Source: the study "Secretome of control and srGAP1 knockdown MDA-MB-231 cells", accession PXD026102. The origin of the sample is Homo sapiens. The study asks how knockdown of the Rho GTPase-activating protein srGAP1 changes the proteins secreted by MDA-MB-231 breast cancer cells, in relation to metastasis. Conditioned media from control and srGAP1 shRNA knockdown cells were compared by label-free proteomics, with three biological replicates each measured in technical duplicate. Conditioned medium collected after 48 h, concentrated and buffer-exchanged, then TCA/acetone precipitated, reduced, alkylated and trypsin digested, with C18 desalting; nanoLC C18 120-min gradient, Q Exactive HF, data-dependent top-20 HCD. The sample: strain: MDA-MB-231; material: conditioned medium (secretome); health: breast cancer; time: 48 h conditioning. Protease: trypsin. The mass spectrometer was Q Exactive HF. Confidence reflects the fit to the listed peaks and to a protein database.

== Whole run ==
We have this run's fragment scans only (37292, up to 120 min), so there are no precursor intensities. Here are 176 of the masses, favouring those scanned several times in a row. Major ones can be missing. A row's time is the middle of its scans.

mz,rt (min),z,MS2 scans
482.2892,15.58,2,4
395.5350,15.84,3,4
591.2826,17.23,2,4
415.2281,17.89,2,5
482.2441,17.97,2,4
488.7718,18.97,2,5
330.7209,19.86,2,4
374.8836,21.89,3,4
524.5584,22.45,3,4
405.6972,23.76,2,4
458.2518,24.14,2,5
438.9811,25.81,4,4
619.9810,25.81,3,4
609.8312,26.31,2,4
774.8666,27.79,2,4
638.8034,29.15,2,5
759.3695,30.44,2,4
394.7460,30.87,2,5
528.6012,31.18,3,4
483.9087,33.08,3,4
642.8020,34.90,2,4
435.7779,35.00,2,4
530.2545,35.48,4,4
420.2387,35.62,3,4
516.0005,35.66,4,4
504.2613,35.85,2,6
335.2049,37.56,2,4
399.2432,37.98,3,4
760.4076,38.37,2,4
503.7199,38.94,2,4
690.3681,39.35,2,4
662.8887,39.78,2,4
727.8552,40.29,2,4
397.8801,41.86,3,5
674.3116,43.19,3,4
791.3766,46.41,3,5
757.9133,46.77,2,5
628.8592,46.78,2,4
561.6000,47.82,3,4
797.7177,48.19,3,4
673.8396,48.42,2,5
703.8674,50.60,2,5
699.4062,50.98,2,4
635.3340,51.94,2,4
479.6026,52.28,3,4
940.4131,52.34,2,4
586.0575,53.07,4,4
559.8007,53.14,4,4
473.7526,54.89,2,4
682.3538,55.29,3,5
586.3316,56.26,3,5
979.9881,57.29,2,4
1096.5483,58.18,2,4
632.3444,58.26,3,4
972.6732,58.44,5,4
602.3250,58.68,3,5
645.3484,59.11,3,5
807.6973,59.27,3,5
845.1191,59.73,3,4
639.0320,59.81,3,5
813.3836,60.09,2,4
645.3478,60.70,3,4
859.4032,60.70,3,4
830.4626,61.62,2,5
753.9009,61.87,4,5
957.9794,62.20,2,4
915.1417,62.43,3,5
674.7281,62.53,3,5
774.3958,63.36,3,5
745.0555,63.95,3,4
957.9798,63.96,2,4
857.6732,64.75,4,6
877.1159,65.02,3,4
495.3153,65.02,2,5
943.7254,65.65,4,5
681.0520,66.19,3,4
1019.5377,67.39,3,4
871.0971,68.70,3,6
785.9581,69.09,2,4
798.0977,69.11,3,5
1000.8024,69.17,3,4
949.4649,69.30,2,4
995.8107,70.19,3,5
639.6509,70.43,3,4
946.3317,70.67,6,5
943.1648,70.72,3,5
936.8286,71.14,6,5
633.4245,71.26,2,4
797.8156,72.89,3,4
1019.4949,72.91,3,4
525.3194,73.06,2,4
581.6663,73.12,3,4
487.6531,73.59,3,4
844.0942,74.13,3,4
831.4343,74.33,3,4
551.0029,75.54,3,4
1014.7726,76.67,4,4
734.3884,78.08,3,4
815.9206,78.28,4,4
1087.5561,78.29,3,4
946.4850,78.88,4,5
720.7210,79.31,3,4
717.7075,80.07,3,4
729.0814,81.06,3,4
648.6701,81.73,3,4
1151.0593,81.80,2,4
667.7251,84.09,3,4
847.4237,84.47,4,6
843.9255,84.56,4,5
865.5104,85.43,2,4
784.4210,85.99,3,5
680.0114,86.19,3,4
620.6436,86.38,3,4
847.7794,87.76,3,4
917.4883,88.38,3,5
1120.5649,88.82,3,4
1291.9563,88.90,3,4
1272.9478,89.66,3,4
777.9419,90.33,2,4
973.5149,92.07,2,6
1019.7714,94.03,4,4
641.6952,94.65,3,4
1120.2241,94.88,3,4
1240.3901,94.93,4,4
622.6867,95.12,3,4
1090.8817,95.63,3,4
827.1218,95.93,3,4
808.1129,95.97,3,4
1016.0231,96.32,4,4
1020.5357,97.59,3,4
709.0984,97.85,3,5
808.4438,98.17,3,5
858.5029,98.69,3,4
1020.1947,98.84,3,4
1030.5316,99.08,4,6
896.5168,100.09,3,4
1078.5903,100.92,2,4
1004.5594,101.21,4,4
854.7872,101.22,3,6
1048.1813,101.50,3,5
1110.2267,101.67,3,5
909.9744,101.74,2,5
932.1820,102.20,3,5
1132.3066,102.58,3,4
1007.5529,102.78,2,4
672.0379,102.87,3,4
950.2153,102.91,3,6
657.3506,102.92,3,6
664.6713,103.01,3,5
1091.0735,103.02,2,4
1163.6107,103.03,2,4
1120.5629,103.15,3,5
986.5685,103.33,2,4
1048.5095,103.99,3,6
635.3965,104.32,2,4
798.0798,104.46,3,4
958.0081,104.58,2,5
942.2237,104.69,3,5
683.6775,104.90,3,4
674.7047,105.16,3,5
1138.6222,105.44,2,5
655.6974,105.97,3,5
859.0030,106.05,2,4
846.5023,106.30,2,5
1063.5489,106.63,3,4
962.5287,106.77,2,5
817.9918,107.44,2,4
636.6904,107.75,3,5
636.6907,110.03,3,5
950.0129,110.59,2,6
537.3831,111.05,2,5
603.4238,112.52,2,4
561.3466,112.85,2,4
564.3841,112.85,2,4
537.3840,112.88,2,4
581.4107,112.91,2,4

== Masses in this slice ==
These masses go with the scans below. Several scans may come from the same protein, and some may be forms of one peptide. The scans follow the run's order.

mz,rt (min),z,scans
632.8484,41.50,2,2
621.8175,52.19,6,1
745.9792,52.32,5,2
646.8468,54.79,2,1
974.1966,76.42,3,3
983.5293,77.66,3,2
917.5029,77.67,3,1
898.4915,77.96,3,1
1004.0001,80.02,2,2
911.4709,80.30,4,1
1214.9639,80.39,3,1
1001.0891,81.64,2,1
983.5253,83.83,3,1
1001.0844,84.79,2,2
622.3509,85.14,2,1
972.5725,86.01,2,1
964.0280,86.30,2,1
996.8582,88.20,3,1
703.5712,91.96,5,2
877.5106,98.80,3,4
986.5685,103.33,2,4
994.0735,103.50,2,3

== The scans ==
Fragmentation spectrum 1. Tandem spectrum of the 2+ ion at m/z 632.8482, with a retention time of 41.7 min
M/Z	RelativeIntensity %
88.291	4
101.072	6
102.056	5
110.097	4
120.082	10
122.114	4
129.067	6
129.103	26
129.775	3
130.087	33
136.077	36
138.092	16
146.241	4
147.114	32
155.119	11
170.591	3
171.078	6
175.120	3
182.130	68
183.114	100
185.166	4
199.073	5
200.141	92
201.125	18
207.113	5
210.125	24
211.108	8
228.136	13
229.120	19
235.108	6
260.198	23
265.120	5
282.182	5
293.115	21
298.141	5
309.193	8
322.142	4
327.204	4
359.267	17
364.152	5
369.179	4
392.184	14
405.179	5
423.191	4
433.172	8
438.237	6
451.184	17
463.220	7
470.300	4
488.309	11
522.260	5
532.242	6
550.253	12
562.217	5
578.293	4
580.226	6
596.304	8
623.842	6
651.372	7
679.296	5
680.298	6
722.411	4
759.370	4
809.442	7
What it could be: {"QVVESAYEVIK": "confident, 99%"}
Peak annotations:
200.14	a2
136.08	imm(Y)
130.09	y1-NH3
147.11	y1
129.10	y1-H2O
210.13	b2-H2O
260.20	y2
293.12	int YE
229.12	int VE
201.13	int VE-CO
359.27	y3
451.18	int ESAY
392.18	int YEV
228.14	b2
488.31	y4
211.11	b2-NH3
596.30	b6-H2O
309.19	b3-H2O
651.37	y5
809.44	y7
463.22	int AYEV
235.11	int AY
623.84	prec-H2O²⁺
101.07	a1
438.24	b4-H2O
102.06	imm(E)
207.11	int AY-CO
364.15	int AYE
265.12	int YE-CO
322.14	int SAY
759.37	b7-H2O
327.20	b3
722.41	y6
470.30	y4-H2O

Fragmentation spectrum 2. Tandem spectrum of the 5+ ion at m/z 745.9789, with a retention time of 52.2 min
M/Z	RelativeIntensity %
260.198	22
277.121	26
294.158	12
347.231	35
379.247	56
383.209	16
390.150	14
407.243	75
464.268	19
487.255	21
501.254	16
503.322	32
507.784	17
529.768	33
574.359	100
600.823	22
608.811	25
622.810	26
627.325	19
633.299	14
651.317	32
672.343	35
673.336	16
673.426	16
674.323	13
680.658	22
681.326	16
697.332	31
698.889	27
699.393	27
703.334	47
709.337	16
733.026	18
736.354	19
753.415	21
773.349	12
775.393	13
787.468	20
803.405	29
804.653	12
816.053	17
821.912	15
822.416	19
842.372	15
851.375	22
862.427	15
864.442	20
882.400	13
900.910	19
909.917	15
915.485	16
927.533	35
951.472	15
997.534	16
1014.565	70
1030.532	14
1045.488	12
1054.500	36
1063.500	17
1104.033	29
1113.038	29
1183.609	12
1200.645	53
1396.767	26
What it could be: unassigned

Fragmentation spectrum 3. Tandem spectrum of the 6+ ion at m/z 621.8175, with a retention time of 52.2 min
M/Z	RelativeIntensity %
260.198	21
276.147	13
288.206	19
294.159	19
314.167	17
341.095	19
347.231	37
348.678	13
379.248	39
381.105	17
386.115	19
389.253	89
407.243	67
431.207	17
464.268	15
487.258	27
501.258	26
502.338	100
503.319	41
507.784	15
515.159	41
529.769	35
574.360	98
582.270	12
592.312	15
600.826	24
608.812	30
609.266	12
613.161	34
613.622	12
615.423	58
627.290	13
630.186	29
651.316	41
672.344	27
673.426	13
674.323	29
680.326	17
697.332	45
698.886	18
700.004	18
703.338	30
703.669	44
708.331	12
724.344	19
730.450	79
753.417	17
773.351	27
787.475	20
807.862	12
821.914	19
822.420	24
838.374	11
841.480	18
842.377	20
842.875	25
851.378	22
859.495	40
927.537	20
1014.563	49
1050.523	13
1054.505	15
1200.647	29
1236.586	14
What it could be: unassigned

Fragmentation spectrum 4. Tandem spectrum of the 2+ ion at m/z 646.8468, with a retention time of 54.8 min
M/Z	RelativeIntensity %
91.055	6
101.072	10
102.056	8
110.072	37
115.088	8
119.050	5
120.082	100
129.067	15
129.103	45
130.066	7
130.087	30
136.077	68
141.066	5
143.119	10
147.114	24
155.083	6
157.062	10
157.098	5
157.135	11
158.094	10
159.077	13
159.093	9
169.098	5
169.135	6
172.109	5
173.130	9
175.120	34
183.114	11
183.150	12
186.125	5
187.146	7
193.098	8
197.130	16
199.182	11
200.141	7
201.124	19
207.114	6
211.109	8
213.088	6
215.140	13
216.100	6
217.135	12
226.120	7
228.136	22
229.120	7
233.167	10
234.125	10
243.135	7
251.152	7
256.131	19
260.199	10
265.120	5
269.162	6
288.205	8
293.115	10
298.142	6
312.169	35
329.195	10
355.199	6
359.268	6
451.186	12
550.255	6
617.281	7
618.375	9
Compared with scan 1, this peptide measures about 28.00 Da heavier. The peaks in common include scan 1's y1, y2 and y3. Shifted by that mass: that scan's b2 to 256.13, b3 to 355.20.
What it could be: {"(+27.99)-QVVESAYEVIK": "fairly confident, 85%"}
Peak annotations:
136.08	imm(Y)
129.10	y1-H2O
130.09	y1-NH3
147.11	y1
228.14	a2
256.13	b2
129.07	a1
451.19	int ESAY
101.07	imm(Q)
157.06	b1
260.20	y2
102.06	imm(E)
359.27	y3
355.20	b3

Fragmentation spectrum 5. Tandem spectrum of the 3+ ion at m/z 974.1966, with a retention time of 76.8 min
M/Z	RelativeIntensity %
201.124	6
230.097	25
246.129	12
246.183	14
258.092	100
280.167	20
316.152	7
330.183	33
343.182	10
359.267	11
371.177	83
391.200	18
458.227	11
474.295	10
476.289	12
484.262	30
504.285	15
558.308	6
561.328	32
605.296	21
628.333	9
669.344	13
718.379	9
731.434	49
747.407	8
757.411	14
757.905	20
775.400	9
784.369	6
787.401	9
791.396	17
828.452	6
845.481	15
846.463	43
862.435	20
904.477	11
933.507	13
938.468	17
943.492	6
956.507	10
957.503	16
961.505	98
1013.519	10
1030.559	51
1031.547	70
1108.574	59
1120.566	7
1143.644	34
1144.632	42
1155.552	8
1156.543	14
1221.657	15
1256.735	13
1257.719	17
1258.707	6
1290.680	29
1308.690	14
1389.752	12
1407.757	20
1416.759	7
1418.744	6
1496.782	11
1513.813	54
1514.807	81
What it could be: {"GLYGIKDDVFLSVPC(+57.02)ILGQNGISDLVK": "confident, 99%"}
Peak annotations:
258.09	int PC(+57.02)
961.51	b9
371.18	int PC(+57.02)I
1514.81	y14+i
1108.57	b10
1513.81	y14
1030.56	y10
731.43	y7
1143.64	y11
561.33	y5
484.26	int PC(+57.02)IL
1290.68	b12-H2O
230.10	int PC(+57.02)-CO
1407.76	b13
862.44	b8
391.20	b4
1221.66	b11
845.48	y8
504.29	b5
1308.69	b12
246.18	y2
757.41	y14²⁺
933.51	a9
669.34	int PC(+57.02)ILGQ
1256.74	y12
476.29	a5
1389.75	b13-H2O
359.27	y3
1496.78	y14-NH3
458.23	int KDDV
474.30	y4
956.51	y9-NH3
747.41	b7
316.15	int ISD
1416.76	y13
828.45	y8-NH3
201.12	int LS
943.49	b9-H2O

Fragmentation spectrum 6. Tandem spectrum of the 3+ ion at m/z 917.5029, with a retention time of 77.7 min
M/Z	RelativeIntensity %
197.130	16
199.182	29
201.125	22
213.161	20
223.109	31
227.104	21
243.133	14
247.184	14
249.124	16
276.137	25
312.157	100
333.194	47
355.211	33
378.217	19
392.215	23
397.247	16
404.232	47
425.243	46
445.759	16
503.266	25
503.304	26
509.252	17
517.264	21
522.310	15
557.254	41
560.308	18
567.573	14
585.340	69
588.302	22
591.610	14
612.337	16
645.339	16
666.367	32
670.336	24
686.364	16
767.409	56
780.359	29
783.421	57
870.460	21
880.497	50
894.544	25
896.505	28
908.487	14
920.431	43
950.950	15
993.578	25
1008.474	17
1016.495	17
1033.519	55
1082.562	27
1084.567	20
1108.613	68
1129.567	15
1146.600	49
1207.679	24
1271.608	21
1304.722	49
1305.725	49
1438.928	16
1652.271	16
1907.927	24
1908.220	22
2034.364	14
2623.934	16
What it could be: {"(+57.02)-YSPNC(+57.02)KLLIVSNPVDILTYVAWK": "tentative, 50%", "YSPNC(+57.02)K(+57.02)LLIVSNPVDILTYVAWK": "doubtful, 15%"}
Same sequence; the site is what is uncertain.
Peak annotations (first sequence):
312.16	int PVD
1108.61	y9
767.41	y6
1033.52	b8
880.50	y7
1146.60	b9
1305.73	y11+i
1304.72	y11
333.19	y2
404.23	y3
425.24	int PVDI
920.43	b7
666.37	y5
503.30	y4
993.58	y8
1207.68	y10
870.46	b15-H2O²⁺
517.26	b8²⁺
1016.50	b8-NH3
1129.57	b9-NH3

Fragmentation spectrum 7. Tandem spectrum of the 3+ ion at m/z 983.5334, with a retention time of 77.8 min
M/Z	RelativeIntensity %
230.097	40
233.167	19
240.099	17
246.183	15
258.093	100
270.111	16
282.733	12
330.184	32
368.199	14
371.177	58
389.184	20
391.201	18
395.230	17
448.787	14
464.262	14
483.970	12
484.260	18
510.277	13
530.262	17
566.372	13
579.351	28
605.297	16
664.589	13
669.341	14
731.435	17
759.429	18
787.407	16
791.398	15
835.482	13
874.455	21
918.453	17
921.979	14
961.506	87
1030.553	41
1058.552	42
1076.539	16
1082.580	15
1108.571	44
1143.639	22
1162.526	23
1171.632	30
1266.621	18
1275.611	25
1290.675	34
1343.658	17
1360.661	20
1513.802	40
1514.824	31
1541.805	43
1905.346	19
What it could be: {"GLYGIKDDVFLSVPC(+57.02)ILGQNGIS(+27.99)DLVK": "doubtful, 30%"}
Peak annotations:
961.51	b9
371.18	int PC(+57.02)I
1108.57	b10
1541.81	y14
1058.55	y10
1290.68	b12-H2O
1171.63	y11
484.26	int PC(+57.02)IL
759.43	y7
391.20	b4
246.18	y2
669.34	int PC(+57.02)ILGQ

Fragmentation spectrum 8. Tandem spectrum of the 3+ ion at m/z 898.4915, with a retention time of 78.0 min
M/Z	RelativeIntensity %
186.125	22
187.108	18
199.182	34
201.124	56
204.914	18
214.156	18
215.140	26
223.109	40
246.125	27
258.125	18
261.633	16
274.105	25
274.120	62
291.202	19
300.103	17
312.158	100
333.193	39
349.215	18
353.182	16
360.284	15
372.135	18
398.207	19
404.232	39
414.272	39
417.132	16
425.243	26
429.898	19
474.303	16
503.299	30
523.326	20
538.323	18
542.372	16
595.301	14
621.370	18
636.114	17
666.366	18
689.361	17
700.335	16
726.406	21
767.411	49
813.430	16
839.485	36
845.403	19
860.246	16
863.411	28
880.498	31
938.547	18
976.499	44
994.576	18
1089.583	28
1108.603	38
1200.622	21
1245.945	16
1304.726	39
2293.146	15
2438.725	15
What it could be: {"YSPNC(+57.02)KLLIVSNPVDILTYVAWK": "confident, 99%"}
Peak annotations:
312.16	int PVD
767.41	y6
976.50	b8
223.11	a2
404.23	y3
1304.73	y11
333.19	y2
1108.60	y9
880.50	y7
503.30	y4
1089.58	b9
863.41	b7
425.24	int PVDI
398.21	int VSNP
845.40	b7-H2O
538.32	int PVDIL
372.14	int PNC(+57.02)
666.37	y5

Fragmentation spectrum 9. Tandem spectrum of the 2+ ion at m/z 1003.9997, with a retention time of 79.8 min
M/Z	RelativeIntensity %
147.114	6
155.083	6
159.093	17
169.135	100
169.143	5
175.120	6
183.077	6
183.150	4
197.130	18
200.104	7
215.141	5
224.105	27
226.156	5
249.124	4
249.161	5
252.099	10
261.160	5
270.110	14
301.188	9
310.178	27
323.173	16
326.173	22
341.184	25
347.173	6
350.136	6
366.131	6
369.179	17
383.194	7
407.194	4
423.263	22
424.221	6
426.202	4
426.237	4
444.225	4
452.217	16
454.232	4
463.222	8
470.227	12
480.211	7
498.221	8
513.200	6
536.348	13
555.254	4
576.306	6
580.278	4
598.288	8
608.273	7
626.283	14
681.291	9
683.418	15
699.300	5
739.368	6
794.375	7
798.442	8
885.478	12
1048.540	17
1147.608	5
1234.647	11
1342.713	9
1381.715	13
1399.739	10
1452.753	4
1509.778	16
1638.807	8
What it could be: {"N(+0.98)GPVEGAFSVYSDFLLYK": "confident, 98%"}
Peak annotations:
310.18	y2
341.18	a4
423.26	y3
326.17	int PVE
1048.54	y8
369.18	b4
1509.78	y13
683.42	y5
270.11	b3
626.28	b7
536.35	y4
1381.72	y11
885.48	y7
470.23	a5
1234.65	y10
252.10	b3-H2O
1638.81	y14
463.22	int SDFL
498.22	b5
598.29	a7
798.44	y6
608.27	b7-H2O
383.19	int GPVE
480.21	b5-H2O
366.13	int YSD
350.14	int SDF
147.11	y1
513.20	int YSDF
1147.61	y9
454.23	int PVEGA
1452.75	y12

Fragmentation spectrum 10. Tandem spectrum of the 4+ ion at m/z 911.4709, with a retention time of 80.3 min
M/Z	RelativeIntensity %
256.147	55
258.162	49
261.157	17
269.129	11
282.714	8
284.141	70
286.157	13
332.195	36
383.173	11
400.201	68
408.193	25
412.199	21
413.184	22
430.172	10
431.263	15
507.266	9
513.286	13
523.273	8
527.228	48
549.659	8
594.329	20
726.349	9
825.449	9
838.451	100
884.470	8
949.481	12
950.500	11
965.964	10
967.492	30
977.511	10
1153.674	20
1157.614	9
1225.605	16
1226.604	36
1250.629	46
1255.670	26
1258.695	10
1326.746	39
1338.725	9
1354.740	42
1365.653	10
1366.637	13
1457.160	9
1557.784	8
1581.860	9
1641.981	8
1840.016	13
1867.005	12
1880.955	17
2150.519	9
What it could be: {"WVNLPEESLLRPAYVVPWQDPWEPFYVAGGK": "fairly confident, 90%"}
Peak annotations:
838.45	y8
284.14	int PW
400.20	b3
256.15	int PW-CO
258.16	a2
527.23	int PWQD
1250.63	y11
332.20	y4
967.49	y9
408.19	int PFY
413.18	int PWE
412.20	int PWQ
594.33	y6
261.16	y3
431.26	y5
513.29	b4
286.16	b2
949.48	y9-H2O
1867.01	b16
383.17	b3-NH3
430.17	int WQD
1365.65	y12
507.27	int PFYV

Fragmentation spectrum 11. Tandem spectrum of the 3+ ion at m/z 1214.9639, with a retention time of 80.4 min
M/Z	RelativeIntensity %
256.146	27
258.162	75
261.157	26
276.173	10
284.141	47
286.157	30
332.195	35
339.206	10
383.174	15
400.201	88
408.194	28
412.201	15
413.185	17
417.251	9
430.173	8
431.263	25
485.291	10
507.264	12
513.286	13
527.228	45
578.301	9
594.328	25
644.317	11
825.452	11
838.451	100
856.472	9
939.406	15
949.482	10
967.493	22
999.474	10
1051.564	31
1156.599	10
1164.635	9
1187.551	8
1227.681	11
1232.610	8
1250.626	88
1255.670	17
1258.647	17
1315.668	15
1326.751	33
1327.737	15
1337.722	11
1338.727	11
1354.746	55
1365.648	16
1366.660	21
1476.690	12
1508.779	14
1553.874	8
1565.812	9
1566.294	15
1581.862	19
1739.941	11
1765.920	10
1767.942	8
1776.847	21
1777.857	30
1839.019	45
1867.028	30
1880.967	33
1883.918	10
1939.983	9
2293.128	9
Same neutral mass as scan 10, in a different charge state and at about the same time. Recurring here: scan 10's y3, y4, y5, y6, y8, y9, y11 and y12.
What it could be: {"WVNLPEESLLRPAYVVPWQDPWEPFYVAGGK": "fairly confident, 90%"}
Peak annotations:
838.45	y8
400.20	b3
1250.63	y11
258.16	a2
284.14	int PW
1839.02	a16
527.23	int PWQD
332.20	y4
1867.03	b16
286.16	b2
1777.86	y15+i
408.19	int PFY
256.15	int PW-CO
261.16	y3
431.26	y5
594.33	y6
967.49	y9
1366.66	y12+i
1776.85	y15
413.19	int PWE
1365.65	y12
412.20	int PWQ
383.17	b3-NH3
513.29	b4
507.26	int PFYV
1476.69	y13-NH3
1338.73	b11+i
1337.72	b11
485.29	a4
949.48	y9-H2O
578.30	int PFYVA
1767.94	b15
1232.61	y11-H2O
430.17	int WQD

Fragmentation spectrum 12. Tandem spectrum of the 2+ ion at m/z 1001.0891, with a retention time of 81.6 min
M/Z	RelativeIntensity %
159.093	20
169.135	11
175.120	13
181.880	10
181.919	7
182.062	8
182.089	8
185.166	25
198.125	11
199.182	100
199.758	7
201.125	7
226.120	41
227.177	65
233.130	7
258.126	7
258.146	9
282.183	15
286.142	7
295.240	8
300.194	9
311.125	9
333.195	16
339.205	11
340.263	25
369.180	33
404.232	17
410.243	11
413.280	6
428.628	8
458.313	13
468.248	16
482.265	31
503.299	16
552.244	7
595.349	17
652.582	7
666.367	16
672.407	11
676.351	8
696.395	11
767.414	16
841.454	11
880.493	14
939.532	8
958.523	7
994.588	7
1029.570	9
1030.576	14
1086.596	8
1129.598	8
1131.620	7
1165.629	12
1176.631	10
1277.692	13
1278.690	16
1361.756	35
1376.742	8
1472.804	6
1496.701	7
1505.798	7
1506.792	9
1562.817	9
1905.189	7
Compared with scan 8, the neutral mass is about 692.29 Da lighter. Recurring here: scan 8's y2, y3, y4, y5, y6 and y7.
What it could be: {"LLIVSNPVD(+57.02)ILTYVAWK": "leaning, 65%", "LIIVSNPVD(+57.02)ILTYVAWK": "doubtful, 10%"}
Leucine and isoleucine cannot be told apart here.
Peak annotations (first sequence):
199.18	a2
227.18	b2
1361.76	y11
369.18	int PVD(+57.02)
482.27	int PVD(+57.02)I
340.26	b3
159.09	imm(W)
404.23	y3
595.35	int PVD(+57.02)IL
333.20	y2
767.41	y6
503.30	y4
666.37	y5
282.18	int IVS-H2O
880.49	y7
1165.63	y9
696.40	int PVD(+57.02)ILT
300.19	int IVS
1562.82	y13
413.28	int LIVS

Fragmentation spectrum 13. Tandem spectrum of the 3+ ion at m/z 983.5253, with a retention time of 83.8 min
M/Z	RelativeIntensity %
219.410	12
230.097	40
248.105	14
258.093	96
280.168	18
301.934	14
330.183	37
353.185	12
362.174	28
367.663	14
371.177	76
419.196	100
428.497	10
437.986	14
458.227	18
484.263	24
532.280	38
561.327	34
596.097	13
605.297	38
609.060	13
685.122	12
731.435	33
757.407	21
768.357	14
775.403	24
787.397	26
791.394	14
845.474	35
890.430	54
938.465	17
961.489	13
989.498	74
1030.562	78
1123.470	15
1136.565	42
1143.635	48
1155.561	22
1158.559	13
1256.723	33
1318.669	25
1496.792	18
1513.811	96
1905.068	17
Compared with scan 5, the neutral mass is about 27.99 Da heavier. Recurring here: scan 5's y5, y7, y8, y10, y11, y12, y14 and y14²⁺. Moved by the same mass: that scan's b4 to 419.20, b5 to 532.28, b7 to 775.40, b8 to 890.43, b9 to 989.50.
What it could be: {"(+27.99)-GLYGIKDDVFLSVPC(+57.02)ILGQNGISDLVK": "fairly confident, 90%"}
Peak annotations:
419.20	b4
1513.81	y14
258.09	int PC(+57.02)
1030.56	y10
371.18	int PC(+57.02)I
989.50	b9
890.43	b8
1143.64	y11
1136.57	b10
230.10	int PC(+57.02)-CO
532.28	b5
845.47	y8
561.33	y5
1256.72	y12
731.44	y7
362.17	b3
1318.67	b12-H2O
484.26	int PC(+57.02)IL
775.40	b7
757.41	y14²⁺
458.23	int KDDV
1496.79	y14-NH3

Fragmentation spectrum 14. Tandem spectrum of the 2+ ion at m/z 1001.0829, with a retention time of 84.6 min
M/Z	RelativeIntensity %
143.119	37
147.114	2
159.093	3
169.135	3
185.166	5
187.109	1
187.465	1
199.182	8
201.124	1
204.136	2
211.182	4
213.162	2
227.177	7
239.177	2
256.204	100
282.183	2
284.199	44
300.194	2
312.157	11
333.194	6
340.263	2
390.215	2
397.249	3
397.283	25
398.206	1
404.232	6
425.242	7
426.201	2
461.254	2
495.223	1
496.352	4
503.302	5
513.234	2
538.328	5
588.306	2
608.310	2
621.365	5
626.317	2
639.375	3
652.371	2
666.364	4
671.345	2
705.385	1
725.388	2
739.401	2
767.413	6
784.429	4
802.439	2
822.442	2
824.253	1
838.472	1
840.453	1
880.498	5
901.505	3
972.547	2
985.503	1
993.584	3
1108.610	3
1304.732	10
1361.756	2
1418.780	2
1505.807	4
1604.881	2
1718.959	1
Relative to scan 8, this peptide measures about 692.30 Da lighter. Recurring here: that scan's y2, y3, y4, y5, y6, y7, y9 and y11. Shifted by that mass: scan 8's b8 to 284.20 (b2 here), b9 to 397.28 (b3 here).
What it could be: {"(+57.02)-LLIVSNPVDILTYVAWK": "leaning, 65%", "(+57.02)-LIIVSNPVDILTYVAWK": "doubtful, 10%"}
Leucine and isoleucine cannot be told apart here.
Peak annotations (first sequence):
256.20	a2
284.20	b2
143.12	a1
397.28	b3
312.16	int PVD
1304.73	y11
199.18	int LI-CO
425.24	int PVDI
227.18	int LI
767.41	y6
333.19	y2
404.23	y3
880.50	y7
503.30	y4
538.33	int PVDIL
185.17	int IV-CO
496.35	b4
666.36	y5
1505.81	y13
1108.61	y9
639.38	int PVDILT
159.09	imm(W)
993.58	y8
1604.88	y14
426.20	int NPVD
1418.78	y12
213.16	int IV
300.19	int IVS
147.11	y1
282.18	int IVS-H2O
187.11	int VS
398.21	int VSNP

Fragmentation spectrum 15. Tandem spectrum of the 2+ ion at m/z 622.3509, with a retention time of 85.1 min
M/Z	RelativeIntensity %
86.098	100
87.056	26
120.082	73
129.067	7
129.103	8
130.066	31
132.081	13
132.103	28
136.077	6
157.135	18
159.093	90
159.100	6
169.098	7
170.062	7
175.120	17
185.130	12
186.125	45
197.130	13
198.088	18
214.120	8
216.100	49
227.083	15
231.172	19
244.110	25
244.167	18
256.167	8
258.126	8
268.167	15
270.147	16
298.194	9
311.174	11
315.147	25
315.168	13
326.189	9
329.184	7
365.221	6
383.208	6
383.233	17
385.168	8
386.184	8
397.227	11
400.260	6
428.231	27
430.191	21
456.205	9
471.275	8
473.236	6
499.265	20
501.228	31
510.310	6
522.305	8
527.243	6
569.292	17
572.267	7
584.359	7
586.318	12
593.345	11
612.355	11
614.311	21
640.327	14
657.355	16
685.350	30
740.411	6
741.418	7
What it could be: {"WGWALALTNVI": "confident, 99%"}
Peak annotations:
86.10	imm(L/I)
159.09	imm(W)
501.23	b4
685.35	b6
132.10	y1
428.23	int GWAL
87.06	imm(N)
315.15	int GWA
244.11	b2
430.19	b3
614.31	b5
231.17	y2
657.36	a6
315.17	int TNV
586.32	a5
311.17	int LTN-H2O
256.17	int ALA
329.18	int LTN
473.24	a4

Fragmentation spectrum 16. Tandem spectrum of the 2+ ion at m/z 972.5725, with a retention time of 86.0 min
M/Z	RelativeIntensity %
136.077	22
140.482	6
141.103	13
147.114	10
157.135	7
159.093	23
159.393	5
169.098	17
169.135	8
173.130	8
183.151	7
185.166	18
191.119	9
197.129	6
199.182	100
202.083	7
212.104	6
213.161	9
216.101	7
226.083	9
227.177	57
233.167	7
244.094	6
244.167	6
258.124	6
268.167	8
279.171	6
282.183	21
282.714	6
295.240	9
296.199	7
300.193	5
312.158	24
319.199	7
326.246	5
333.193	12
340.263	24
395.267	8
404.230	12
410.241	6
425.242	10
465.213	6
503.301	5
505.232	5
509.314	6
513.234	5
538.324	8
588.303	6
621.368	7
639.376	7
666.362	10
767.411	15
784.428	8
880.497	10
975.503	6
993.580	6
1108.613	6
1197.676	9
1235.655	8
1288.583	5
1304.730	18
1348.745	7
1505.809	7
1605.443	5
Compared with scan 8, the neutral mass is about 749.32 Da lighter. Recurring here: that scan's y2, y3, y4, y5, y6, y7, y9 and y11. Moved by the same mass: scan 8's b8 to 227.18 (b2 here), b9 to 340.26 (b3 here).
What it could be: {"LLIVSNPVDILTYVAWK": "fairly confident, 90%", "LIIVSNPVDILTYVAWK": "doubtful, 5%"}
Leucine and isoleucine cannot be told apart here.
Peak annotations (first sequence):
199.18	a2
227.18	b2
312.16	int PVD
340.26	b3
159.09	imm(W)
136.08	imm(Y)
282.18	int IVS-H2O
1304.73	y11
185.17	int IV-CO
767.41	y6
404.23	y3
333.19	y2
880.50	y7
147.11	y1
425.24	int PVDI
666.36	y5
213.16	int IV
169.14	int PV-CO
538.32	int PVDIL
202.08	int SN
1505.81	y13
639.38	int PVDILT
1108.61	y9
993.58	y8
197.13	int PV
258.12	int AW
212.10	int NP
326.25	int LIV
300.19	int IVS
503.30	y4

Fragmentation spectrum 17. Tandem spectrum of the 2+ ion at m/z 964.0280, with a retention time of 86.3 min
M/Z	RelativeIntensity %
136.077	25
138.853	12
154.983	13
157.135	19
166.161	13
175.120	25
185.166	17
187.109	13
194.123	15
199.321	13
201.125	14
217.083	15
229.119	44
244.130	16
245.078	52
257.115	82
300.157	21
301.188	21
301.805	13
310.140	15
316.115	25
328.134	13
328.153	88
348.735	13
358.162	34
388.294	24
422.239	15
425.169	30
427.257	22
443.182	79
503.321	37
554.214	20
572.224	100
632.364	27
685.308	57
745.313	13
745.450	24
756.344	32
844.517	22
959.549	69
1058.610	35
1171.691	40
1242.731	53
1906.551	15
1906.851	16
What it could be: {"(+27.99)-DLADELALVDVIEDKLK": "leaning, 80%"}
Peak annotations:
572.22	b5
328.15	b3
257.12	b2
443.18	b4
959.55	y8
685.31	b6
1242.73	y11
245.08	int DE
229.12	a2
1171.69	y10
503.32	y4
1058.61	y9
358.16	int DEL
756.34	b7
425.17	b4-H2O
632.36	y5
316.12	int ADE
388.29	y3
745.45	y6
844.52	y7
427.26	int ELAL
300.16	a3
554.21	b5-H2O
244.13	int DK
310.14	b3-H2O
217.08	int DE-CO

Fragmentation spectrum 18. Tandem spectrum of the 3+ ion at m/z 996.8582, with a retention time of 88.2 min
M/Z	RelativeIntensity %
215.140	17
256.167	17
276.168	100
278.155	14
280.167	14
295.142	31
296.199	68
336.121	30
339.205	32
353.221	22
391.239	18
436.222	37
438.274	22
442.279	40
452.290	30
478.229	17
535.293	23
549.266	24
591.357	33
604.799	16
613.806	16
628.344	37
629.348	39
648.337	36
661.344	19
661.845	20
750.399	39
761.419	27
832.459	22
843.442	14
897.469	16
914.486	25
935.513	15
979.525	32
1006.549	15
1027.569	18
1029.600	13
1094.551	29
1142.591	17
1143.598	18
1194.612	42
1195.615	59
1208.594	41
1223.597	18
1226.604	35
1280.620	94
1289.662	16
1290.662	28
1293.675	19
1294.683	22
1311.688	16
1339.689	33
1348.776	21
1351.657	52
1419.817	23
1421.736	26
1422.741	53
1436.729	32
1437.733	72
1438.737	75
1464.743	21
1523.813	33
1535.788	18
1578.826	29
What it could be: {"(+27.99)-EEQTPQNKITVVGVGAVGM(+15.99)AC(+57.02)AISILMK": "doubtful, 25%", "EEQTP(+15.99)QNKIT(+27.99)VVGVGAVGMAC(+57.02)AISILMK": "doubtful, 10%"}
Same sequence; the site is what is uncertain.
Peak annotations (first sequence):
1438.74	y14+i
1437.73	y14
591.36	y5
1290.66	b25-H2O²⁺
391.24	y3
935.51	y8
1006.55	y9
278.16	y2

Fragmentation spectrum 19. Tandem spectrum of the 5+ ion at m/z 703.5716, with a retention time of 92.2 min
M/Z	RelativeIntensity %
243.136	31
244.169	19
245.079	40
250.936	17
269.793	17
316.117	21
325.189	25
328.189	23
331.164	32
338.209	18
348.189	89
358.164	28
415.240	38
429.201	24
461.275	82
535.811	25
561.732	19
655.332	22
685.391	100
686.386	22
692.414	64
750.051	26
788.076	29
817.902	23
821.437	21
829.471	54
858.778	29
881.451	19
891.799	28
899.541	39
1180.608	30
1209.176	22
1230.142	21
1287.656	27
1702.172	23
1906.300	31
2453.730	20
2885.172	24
What it could be: {"DLADELALVDVIEDKLKGEMMDLQHGSLFLR": "fairly confident, 90%"}
Peak annotations:
461.28	int SLFL
692.41	y6
829.47	y7
415.24	y7²⁺
1180.61	y20²⁺
858.78	y22³⁺
358.16	int DEL
891.80	y23³⁺
1287.66	y22²⁺
535.81	y9²⁺
429.20	int LADE
328.19	int LVD
316.12	int ADE
1230.14	y21²⁺
881.45	y15²⁺

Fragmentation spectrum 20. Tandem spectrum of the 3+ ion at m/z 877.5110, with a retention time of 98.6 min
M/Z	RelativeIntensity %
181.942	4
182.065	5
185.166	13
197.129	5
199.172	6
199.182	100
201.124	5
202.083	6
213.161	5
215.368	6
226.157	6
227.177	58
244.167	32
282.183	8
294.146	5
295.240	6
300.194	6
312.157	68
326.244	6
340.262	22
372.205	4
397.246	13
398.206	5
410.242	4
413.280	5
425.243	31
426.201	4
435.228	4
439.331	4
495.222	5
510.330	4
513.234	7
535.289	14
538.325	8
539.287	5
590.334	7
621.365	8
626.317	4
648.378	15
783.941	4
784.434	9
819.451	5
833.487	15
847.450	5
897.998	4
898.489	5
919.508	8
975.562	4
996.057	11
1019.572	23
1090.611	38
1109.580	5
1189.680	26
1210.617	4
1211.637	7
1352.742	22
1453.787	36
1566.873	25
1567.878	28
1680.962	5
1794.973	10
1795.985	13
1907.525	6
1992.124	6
Relative to scan 16, the neutral mass is about 686.38 Da heavier. Recurring here: scan 16's b2 and b3. Shifted by that mass: scan 16's y1 to 833.49 (y7 here), y2 to 1019.57 (y8 here), y3 to 1090.61 (y9 here), y4 to 1189.68 (y10 here), y5 to 1352.74 (y11 here).
What it could be: {"LLIVSNPVDILTYVAWK(+57.02)ISGFPK": "fairly confident, 90%"}
Peak annotations:
199.18	a2
312.16	int PVD
227.18	b2
1090.61	y9
1453.79	y12
244.17	y2
425.24	int PVDI
1567.88	y13+i
1189.68	y10
1566.87	y13
1019.57	y8
1352.74	y11
340.26	b3
833.49	y7
648.38	y6
535.29	y5
185.17	int IV-CO
1795.99	y15+i
996.06	y17²⁺
1794.97	y15
538.33	int PVDIL
282.18	int IVS-H2O
202.08	int SN
326.24	int LIV
300.19	int IVS
226.16	y2-H2O
201.12	int IS
197.13	int PV
213.16	int IV
413.28	int LIVS
398.21	int VSNP
372.21	int WK(+57.02)
435.23	int TYVA
426.20	int NPVD
439.33	b4
898.00	y15²⁺
783.94	y13²⁺

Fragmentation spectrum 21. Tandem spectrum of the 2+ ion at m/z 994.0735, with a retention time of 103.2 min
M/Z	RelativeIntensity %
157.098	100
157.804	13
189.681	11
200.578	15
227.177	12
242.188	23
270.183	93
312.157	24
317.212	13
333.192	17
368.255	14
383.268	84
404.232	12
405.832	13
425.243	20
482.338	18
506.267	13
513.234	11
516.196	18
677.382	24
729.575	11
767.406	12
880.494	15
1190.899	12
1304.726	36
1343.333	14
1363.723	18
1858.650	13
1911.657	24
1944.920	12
Relative to scan 16, the neutral mass is about 43.00 Da heavier. Shared peaks include scan 16's y2, y3, y6, y7 and y11. Moved by the same mass: scan 16's b2 to 270.18, b3 to 383.27.
What it could be: {"(+43.01)-LLIVSNPVDILTYVAWK": "leaning, 80%", "(+43.01)-LIIVSNPVDILTYVAWK": "doubtful, 10%"}
Leucine and isoleucine cannot be told apart here.
Peak annotations (first sequence):
157.10	b1
270.18	b2
383.27	b3
1304.73	y11
312.16	int PVD
242.19	a2
425.24	int PVDI
482.34	b4
333.19	y2
880.49	y7
404.23	y3
767.41	y6
227.18	int LI

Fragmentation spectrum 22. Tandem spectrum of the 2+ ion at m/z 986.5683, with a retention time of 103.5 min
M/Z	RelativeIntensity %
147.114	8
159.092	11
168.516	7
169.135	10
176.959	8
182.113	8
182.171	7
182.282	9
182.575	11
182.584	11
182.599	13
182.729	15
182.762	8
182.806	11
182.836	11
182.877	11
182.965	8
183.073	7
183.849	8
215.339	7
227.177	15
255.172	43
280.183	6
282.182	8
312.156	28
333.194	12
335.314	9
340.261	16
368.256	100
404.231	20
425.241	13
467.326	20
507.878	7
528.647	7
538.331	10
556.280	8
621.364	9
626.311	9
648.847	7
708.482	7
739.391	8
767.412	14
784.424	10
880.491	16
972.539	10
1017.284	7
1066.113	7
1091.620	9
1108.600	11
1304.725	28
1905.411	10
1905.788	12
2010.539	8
Compared with scan 16, the neutral mass is about 27.99 Da heavier. Shared peaks include that scan's y1, y2, y3, y6, y7, y9 and y11. Moved by the same mass: scan 16's b2 to 255.17, b3 to 368.26.
What it could be: {"(+27.99)-LLIVSNPVDILTYVAWK": "leaning, 80%", "(+27.99)-LIIVSNPVDILTYVAWK": "doubtful, 10%"}
Leucine and isoleucine cannot be told apart here.
Peak annotations (first sequence):
368.26	b3
255.17	b2
1304.73	y11
312.16	int PVD
467.33	b4
404.23	y3
340.26	a3
880.49	y7
227.18	a2
767.41	y6
425.24	int PVDI
333.19	y2
159.09	imm(W)
1108.60	y9
147.11	y1

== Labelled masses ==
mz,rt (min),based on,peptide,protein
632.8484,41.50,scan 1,QVVESAYEVIK,LDHA
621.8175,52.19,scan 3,no label,-
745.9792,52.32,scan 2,no label,-
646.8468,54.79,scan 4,(+27.99)-QVVESAYEVIK,LDHA
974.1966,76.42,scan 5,GLYGIKDDVFLSVPC(+57.02)ILGQNGISDLVK,LDHA
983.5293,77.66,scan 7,GLYGIKDDVFLSVPC(+57.02)ILGQNGIS(+27.99)DLVK (only a guess),"LDHA, if the peptide is right"
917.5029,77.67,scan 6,(+57.02)-YSPNC(+57.02)KLLIVSNPVDILTYVAWK (uncertain),"LDHA, if the peptide is right"
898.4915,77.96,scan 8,YSPNC(+57.02)KLLIVSNPVDILTYVAWK,LDHA
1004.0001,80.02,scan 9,N(+0.98)GPVEGAFSVYSDFLLYK,CTSB
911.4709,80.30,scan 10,WVNLPEESLLRPAYVVPWQDPWEPFYVAGGK,B4GAT1
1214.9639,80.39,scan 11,WVNLPEESLLRPAYVVPWQDPWEPFYVAGGK,B4GAT1
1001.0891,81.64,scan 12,LLIVSNPVD(+57.02)ILTYVAWK (uncertain),"LDHA (or a close relative), if the peptide is right"
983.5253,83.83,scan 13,(+27.99)-GLYGIKDDVFLSVPC(+57.02)ILGQNGISDLVK,LDHA
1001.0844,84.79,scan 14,(+57.02)-LLIVSNPVDILTYVAWK (uncertain),"LDHA (or a close relative), if the peptide is right"
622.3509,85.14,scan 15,WGWALALTNVI,FUCA2
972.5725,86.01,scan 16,LLIVSNPVDILTYVAWK,LDHA (or a close relative)
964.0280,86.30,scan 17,(+27.99)-DLADELALVDVIEDKLK (uncertain),"LDHA, if the peptide is right"
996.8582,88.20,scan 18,(+27.99)-EEQTPQNKITVVGVGAVGM(+15.99)AC(+57.02)AISILMK (only a guess),"LDHA, if the peptide is right"
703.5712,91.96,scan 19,DLADELALVDVIEDKLKGEMMDLQHGSLFLR,LDHA
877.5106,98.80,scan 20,LLIVSNPVDILTYVAWK(+57.02)ISGFPK,LDHA
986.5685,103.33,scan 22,(+27.99)-LLIVSNPVDILTYVAWK (I or L uncertain),LDHA (or a close relative)
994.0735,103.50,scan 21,(+43.01)-LLIVSNPVDILTYVAWK (I or L uncertain),LDHA (or a close relative)

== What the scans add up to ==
- Scans 1, 4, 5, 8, 13, 16, 19, 20, 21 and 22: 6 peptides of L-lactate dehydrogenase A chain (LDHA, P00338). These scans cover residues 43-73, 127-155, 233-243 and 279-305 of its 332 residues. 1 of the peptides could also come from a close relative. Scans 6, 7, 12, 14, 17 and 18 may belong here too.